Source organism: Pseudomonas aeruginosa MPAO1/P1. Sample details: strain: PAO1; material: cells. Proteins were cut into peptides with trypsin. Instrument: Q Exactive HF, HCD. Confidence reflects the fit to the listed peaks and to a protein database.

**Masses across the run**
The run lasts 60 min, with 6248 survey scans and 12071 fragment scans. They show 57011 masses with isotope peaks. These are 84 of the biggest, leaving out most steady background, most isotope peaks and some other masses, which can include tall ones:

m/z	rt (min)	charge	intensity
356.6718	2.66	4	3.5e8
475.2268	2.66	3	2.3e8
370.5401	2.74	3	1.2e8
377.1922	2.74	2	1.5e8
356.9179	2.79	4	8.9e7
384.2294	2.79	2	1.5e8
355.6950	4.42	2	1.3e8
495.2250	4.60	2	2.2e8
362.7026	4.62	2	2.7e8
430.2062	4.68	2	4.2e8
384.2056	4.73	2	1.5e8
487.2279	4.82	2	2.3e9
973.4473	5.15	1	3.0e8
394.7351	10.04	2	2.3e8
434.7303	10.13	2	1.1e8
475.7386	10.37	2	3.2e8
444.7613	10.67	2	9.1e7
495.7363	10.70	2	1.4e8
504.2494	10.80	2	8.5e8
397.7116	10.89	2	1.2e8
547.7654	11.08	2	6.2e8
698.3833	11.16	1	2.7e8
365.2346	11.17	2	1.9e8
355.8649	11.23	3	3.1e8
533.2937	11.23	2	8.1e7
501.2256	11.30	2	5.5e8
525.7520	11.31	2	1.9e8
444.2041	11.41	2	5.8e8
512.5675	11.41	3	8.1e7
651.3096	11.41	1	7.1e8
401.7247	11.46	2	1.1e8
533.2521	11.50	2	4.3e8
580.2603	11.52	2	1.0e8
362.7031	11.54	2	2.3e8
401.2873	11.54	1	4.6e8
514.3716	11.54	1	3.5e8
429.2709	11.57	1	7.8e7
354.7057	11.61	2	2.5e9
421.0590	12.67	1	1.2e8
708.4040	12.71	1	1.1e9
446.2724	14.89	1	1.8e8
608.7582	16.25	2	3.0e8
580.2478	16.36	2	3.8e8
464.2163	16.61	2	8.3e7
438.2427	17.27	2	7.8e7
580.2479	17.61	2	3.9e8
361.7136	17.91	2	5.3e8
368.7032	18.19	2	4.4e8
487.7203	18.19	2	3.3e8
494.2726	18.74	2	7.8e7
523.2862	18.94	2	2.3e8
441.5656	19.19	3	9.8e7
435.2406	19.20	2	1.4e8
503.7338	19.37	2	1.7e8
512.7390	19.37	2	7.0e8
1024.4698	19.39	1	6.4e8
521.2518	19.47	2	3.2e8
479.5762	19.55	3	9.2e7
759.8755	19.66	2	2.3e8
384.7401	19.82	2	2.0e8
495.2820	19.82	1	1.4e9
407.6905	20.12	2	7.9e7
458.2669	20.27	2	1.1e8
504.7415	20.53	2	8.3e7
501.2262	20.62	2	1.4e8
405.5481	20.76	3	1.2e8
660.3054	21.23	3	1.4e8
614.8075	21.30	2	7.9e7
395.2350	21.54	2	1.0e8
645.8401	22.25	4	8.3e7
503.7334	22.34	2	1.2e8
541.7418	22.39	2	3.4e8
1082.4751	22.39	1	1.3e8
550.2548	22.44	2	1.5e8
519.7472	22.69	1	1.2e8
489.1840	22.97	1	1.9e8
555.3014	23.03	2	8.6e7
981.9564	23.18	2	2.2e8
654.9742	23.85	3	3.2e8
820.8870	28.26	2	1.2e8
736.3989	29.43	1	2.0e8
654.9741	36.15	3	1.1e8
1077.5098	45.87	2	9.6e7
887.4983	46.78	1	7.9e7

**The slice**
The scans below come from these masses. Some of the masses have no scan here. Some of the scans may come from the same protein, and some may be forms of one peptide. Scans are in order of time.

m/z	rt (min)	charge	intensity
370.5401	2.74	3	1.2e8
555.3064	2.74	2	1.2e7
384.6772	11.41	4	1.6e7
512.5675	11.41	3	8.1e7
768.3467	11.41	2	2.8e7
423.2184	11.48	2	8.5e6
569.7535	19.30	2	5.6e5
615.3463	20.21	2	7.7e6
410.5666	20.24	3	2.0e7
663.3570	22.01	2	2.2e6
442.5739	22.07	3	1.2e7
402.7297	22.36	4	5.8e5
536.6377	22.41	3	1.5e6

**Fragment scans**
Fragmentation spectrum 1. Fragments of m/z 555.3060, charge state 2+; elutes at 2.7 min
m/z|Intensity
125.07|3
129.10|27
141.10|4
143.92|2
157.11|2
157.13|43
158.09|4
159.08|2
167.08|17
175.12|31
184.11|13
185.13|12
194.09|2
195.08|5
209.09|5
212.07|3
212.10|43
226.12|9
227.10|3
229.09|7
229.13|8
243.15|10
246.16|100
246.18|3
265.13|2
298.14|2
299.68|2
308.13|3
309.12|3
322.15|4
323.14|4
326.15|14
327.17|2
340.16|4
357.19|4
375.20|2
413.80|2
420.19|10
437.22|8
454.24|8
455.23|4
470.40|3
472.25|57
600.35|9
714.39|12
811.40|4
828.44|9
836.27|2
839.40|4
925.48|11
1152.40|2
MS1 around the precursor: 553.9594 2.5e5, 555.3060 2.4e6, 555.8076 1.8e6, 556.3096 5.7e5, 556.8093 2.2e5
Candidates, best first: {"LAPNNKPEAR": "99%"}
From: Phenylalanine--tRNA ligase beta subunit (pheT, Q9I0A4)
Peak annotations: 246.16: y2 | 472.25: y4 | 212.10: PN internal | 157.13: a2 | 175.12: y1 | 326.15: PNN internal | 184.11: PN-CO internal | 185.13: b2 | 714.39: y6 | 925.48: y8 | 243.15: NK internal | 600.35: y5 | 828.44: y7 | 229.13: y2-NH3 | 454.24: y4-H2O | 229.09: NN internal | 209.09: PE-H2O internal | 811.40: y7-NH3 | 158.09: y1-NH3 | 455.23: y4-NH3 | 357.19: y3-H2O | 227.10: PE internal | 157.11: y1-H2O | 298.14: PEA internal | 375.20: y3

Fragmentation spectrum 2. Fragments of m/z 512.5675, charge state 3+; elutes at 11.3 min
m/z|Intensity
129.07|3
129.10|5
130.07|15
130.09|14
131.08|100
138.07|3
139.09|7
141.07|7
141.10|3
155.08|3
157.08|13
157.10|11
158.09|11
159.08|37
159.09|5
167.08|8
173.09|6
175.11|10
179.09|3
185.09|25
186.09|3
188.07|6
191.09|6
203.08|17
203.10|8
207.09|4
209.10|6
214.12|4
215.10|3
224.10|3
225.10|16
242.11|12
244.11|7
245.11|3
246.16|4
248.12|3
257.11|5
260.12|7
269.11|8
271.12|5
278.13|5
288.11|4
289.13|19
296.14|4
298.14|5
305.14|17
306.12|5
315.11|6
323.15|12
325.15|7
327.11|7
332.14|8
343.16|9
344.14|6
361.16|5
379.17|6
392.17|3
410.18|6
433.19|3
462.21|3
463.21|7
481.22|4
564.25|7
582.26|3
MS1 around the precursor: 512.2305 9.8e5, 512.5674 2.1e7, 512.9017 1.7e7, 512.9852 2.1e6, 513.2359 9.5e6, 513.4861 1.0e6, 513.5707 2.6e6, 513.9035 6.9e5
Candidates, best first: {"NAHSATTWSGQYVGG": "85%"}
From: Streptavidin (P22629, Streptomyces avidinii), a common contaminant
Peak annotations: 305.14: b3-H2O | 323.15: b3 | 158.09: a2 | 564.25: b6-H2O | 463.21: b5-H2O | 410.18: b4 | 159.09: imm(W) | 306.12: b3-NH3 | 214.12: y3-H2O | 481.22: b5 | 392.17: b4-H2O | 186.09: b2 | 582.26: b6

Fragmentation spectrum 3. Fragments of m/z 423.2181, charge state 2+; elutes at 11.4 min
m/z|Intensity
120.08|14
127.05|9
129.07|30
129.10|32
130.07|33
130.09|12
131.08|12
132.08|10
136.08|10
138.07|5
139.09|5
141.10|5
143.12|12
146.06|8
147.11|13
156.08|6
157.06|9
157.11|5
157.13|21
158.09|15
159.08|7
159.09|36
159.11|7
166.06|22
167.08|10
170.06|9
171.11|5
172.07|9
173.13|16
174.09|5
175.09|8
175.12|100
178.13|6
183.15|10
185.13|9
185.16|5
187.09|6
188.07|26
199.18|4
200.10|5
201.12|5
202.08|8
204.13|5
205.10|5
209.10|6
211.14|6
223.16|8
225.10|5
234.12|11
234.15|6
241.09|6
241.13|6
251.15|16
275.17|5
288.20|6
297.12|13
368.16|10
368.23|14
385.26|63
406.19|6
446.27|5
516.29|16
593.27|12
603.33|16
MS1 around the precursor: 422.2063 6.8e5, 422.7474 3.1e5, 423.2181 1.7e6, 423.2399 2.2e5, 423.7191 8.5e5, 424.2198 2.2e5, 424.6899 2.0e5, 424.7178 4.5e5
Candidates, best first: {"AGNSMPLR": "99%"}
From: Large ribosomal subunit protein uL2 (rplB, Q9HWD8)
Peak annotations: 175.12: y1 | 385.26: y3 | 129.07: b2 | 516.29: y4 | 603.33: y5 | 158.09: y1-NH3 | 368.23: y3-NH3 | 288.20: y2 | 225.10: b3-H2O | 157.11: y1-H2O

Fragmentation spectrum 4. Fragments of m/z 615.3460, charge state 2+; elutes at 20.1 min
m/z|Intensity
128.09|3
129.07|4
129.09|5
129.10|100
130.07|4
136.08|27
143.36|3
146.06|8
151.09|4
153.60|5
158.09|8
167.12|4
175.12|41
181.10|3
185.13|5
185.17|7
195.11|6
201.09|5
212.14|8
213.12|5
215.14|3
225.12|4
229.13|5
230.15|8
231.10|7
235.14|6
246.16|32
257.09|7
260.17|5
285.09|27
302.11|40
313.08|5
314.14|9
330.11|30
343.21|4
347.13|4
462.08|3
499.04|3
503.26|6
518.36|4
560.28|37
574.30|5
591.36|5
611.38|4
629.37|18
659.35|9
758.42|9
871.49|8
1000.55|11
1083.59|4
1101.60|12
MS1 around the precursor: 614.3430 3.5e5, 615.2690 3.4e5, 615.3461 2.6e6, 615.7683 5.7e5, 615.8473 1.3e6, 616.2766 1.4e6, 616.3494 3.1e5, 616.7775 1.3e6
Candidates, best first: {"KTELEGAALAAR": "99%"}
From: Phenylalanine--tRNA ligase alpha subunit (pheS, Q9I0A3)
Peak annotations: 175.12: y1 | 246.16: y2 | 629.37: y7 | 1101.60: y11 | 1000.55: y10 | 758.42: y8 | 230.15: b2 | 212.14: b2-H2O | 158.09: y1-NH3 | 871.49: y9 | 229.13: y2-NH3 | 213.12: b2-NH3 | 1083.59: y11-H2O

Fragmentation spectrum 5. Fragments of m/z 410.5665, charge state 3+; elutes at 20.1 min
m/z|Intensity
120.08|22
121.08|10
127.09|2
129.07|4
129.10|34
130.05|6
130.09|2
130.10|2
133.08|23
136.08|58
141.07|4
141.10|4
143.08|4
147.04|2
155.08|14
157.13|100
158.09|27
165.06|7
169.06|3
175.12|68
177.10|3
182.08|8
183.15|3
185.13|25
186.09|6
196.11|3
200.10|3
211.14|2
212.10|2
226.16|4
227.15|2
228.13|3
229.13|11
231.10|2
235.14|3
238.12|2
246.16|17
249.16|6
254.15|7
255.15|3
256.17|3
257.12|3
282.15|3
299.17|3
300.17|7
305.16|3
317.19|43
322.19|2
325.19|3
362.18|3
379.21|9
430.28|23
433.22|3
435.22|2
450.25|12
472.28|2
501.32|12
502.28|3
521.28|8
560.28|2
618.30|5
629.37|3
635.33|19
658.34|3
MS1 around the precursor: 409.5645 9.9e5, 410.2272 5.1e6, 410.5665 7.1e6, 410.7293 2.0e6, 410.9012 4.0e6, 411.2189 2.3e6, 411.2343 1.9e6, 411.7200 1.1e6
Same neutral mass as scan 4, at another charge and at about the same time. Recurring here: that scan's y1, y2 and y7.
Candidates, best first: {"KTELEGAALAAR": "99%"}
From: Phenylalanine--tRNA ligase alpha subunit (pheS, Q9I0A3)
Peak annotations: 175.12: y1 | 317.19: y3 | 158.09: y1-NH3 | 430.28: y4 | 246.16: y2 | 229.13: y2-NH3 | 300.17: y3-NH3 | 629.37: y7 | 256.17: AAL internal | 658.34: b6 | 200.10: GAA internal | 472.28: b4

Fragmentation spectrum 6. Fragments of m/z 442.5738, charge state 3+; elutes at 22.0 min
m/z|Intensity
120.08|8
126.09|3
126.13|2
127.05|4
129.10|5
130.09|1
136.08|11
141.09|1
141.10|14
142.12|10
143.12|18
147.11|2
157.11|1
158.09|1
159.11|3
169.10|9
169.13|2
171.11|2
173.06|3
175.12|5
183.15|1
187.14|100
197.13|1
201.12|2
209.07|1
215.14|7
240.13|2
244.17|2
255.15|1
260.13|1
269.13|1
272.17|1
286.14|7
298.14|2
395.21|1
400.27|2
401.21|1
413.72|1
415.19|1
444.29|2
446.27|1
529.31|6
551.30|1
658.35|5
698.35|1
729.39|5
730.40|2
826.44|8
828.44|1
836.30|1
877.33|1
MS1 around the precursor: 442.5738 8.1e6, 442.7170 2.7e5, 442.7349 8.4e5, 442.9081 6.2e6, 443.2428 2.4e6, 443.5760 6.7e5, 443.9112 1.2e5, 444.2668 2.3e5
Candidates, best first: {"TLGDLPAEERPK": "99%"}
From: Phenylalanine--tRNA ligase alpha subunit (pheS, Q9I0A3)
Peak annotations: 187.14: a2 | 143.12: LG-CO internal | 141.10: PA-CO internal | 169.10: PA internal | 826.44: y7 | 215.14: b2 | 286.14: LGD internal | 529.31: y4 | 129.10: y1-H2O | 658.35: y5 | 729.39: y6 | 173.06: GD internal | 171.11: LG internal | 244.17: y2 | 147.11: y1 | 298.14: PAE internal | 400.27: y3 | 730.40: y6 M+1 | 197.13: b2-H2O | 130.09: y1-NH3 | 415.19: EER internal | 413.72: y7(2+)

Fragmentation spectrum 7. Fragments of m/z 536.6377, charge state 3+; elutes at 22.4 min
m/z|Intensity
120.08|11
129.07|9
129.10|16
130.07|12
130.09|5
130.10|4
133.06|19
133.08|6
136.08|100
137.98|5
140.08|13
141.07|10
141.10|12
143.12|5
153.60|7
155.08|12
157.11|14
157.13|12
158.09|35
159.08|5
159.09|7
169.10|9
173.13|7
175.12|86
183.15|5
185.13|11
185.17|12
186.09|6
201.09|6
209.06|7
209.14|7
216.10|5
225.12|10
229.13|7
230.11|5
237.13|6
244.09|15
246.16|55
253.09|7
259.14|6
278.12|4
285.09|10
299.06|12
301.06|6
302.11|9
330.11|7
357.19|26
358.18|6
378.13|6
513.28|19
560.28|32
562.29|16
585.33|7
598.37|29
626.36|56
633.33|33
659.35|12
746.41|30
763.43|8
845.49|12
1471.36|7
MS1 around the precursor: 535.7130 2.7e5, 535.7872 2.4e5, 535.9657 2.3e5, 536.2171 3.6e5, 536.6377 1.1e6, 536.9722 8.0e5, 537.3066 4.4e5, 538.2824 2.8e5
Candidates, best first: {"RLENLHVLAASQTR": "99%"}
From: Septum site-determining protein MinD (minD, A0A071KWM5)
Peak annotations: 175.12: y1 | 626.36: b5 | 158.09: y1-NH3 | 633.33: y6 | 746.41: y7 | 598.37: a5 | 513.28: b4 | 562.29: y5 | 157.11: y1-H2O | 845.49: y8 | 763.43: b6 | 159.09: y1-NH3 M+1 | 259.14: y2-NH3 | 230.11: AAS internal

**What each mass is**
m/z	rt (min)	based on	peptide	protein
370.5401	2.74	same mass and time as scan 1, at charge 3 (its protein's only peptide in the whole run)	LAPNNKPEAR	pheT (rests on one peptide)
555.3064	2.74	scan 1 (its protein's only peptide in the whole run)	LAPNNKPEAR	pheT (rests on one peptide)
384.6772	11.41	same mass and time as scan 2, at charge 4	NAHSATTWSGQYVGG	Streptavidin (P22629) of Streptomyces avidinii, a contaminant
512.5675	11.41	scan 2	NAHSATTWSGQYVGG	Streptavidin (P22629) of Streptomyces avidinii, a contaminant
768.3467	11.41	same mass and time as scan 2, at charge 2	NAHSATTWSGQYVGG	Streptavidin (P22629) of Streptomyces avidinii, a contaminant
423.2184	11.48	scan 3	AGNSMPLR	rplB
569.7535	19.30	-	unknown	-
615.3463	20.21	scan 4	KTELEGAALAAR	pheS
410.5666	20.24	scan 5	KTELEGAALAAR	pheS
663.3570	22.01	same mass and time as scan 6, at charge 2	TLGDLPAEERPK	pheS
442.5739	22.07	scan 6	TLGDLPAEERPK	pheS
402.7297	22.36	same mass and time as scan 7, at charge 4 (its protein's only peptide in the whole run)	RLENLHVLAASQTR	minD (rests on one peptide)
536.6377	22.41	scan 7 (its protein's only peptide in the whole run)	RLENLHVLAASQTR	minD (rests on one peptide)

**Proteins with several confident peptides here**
- Scans 4, 5 and 6: 2 peptides of Phenylalanine--tRNA ligase alpha subunit (pheS, Q9I0A3). These scans cover residues 44-55 and 75-86 of its 338 residues.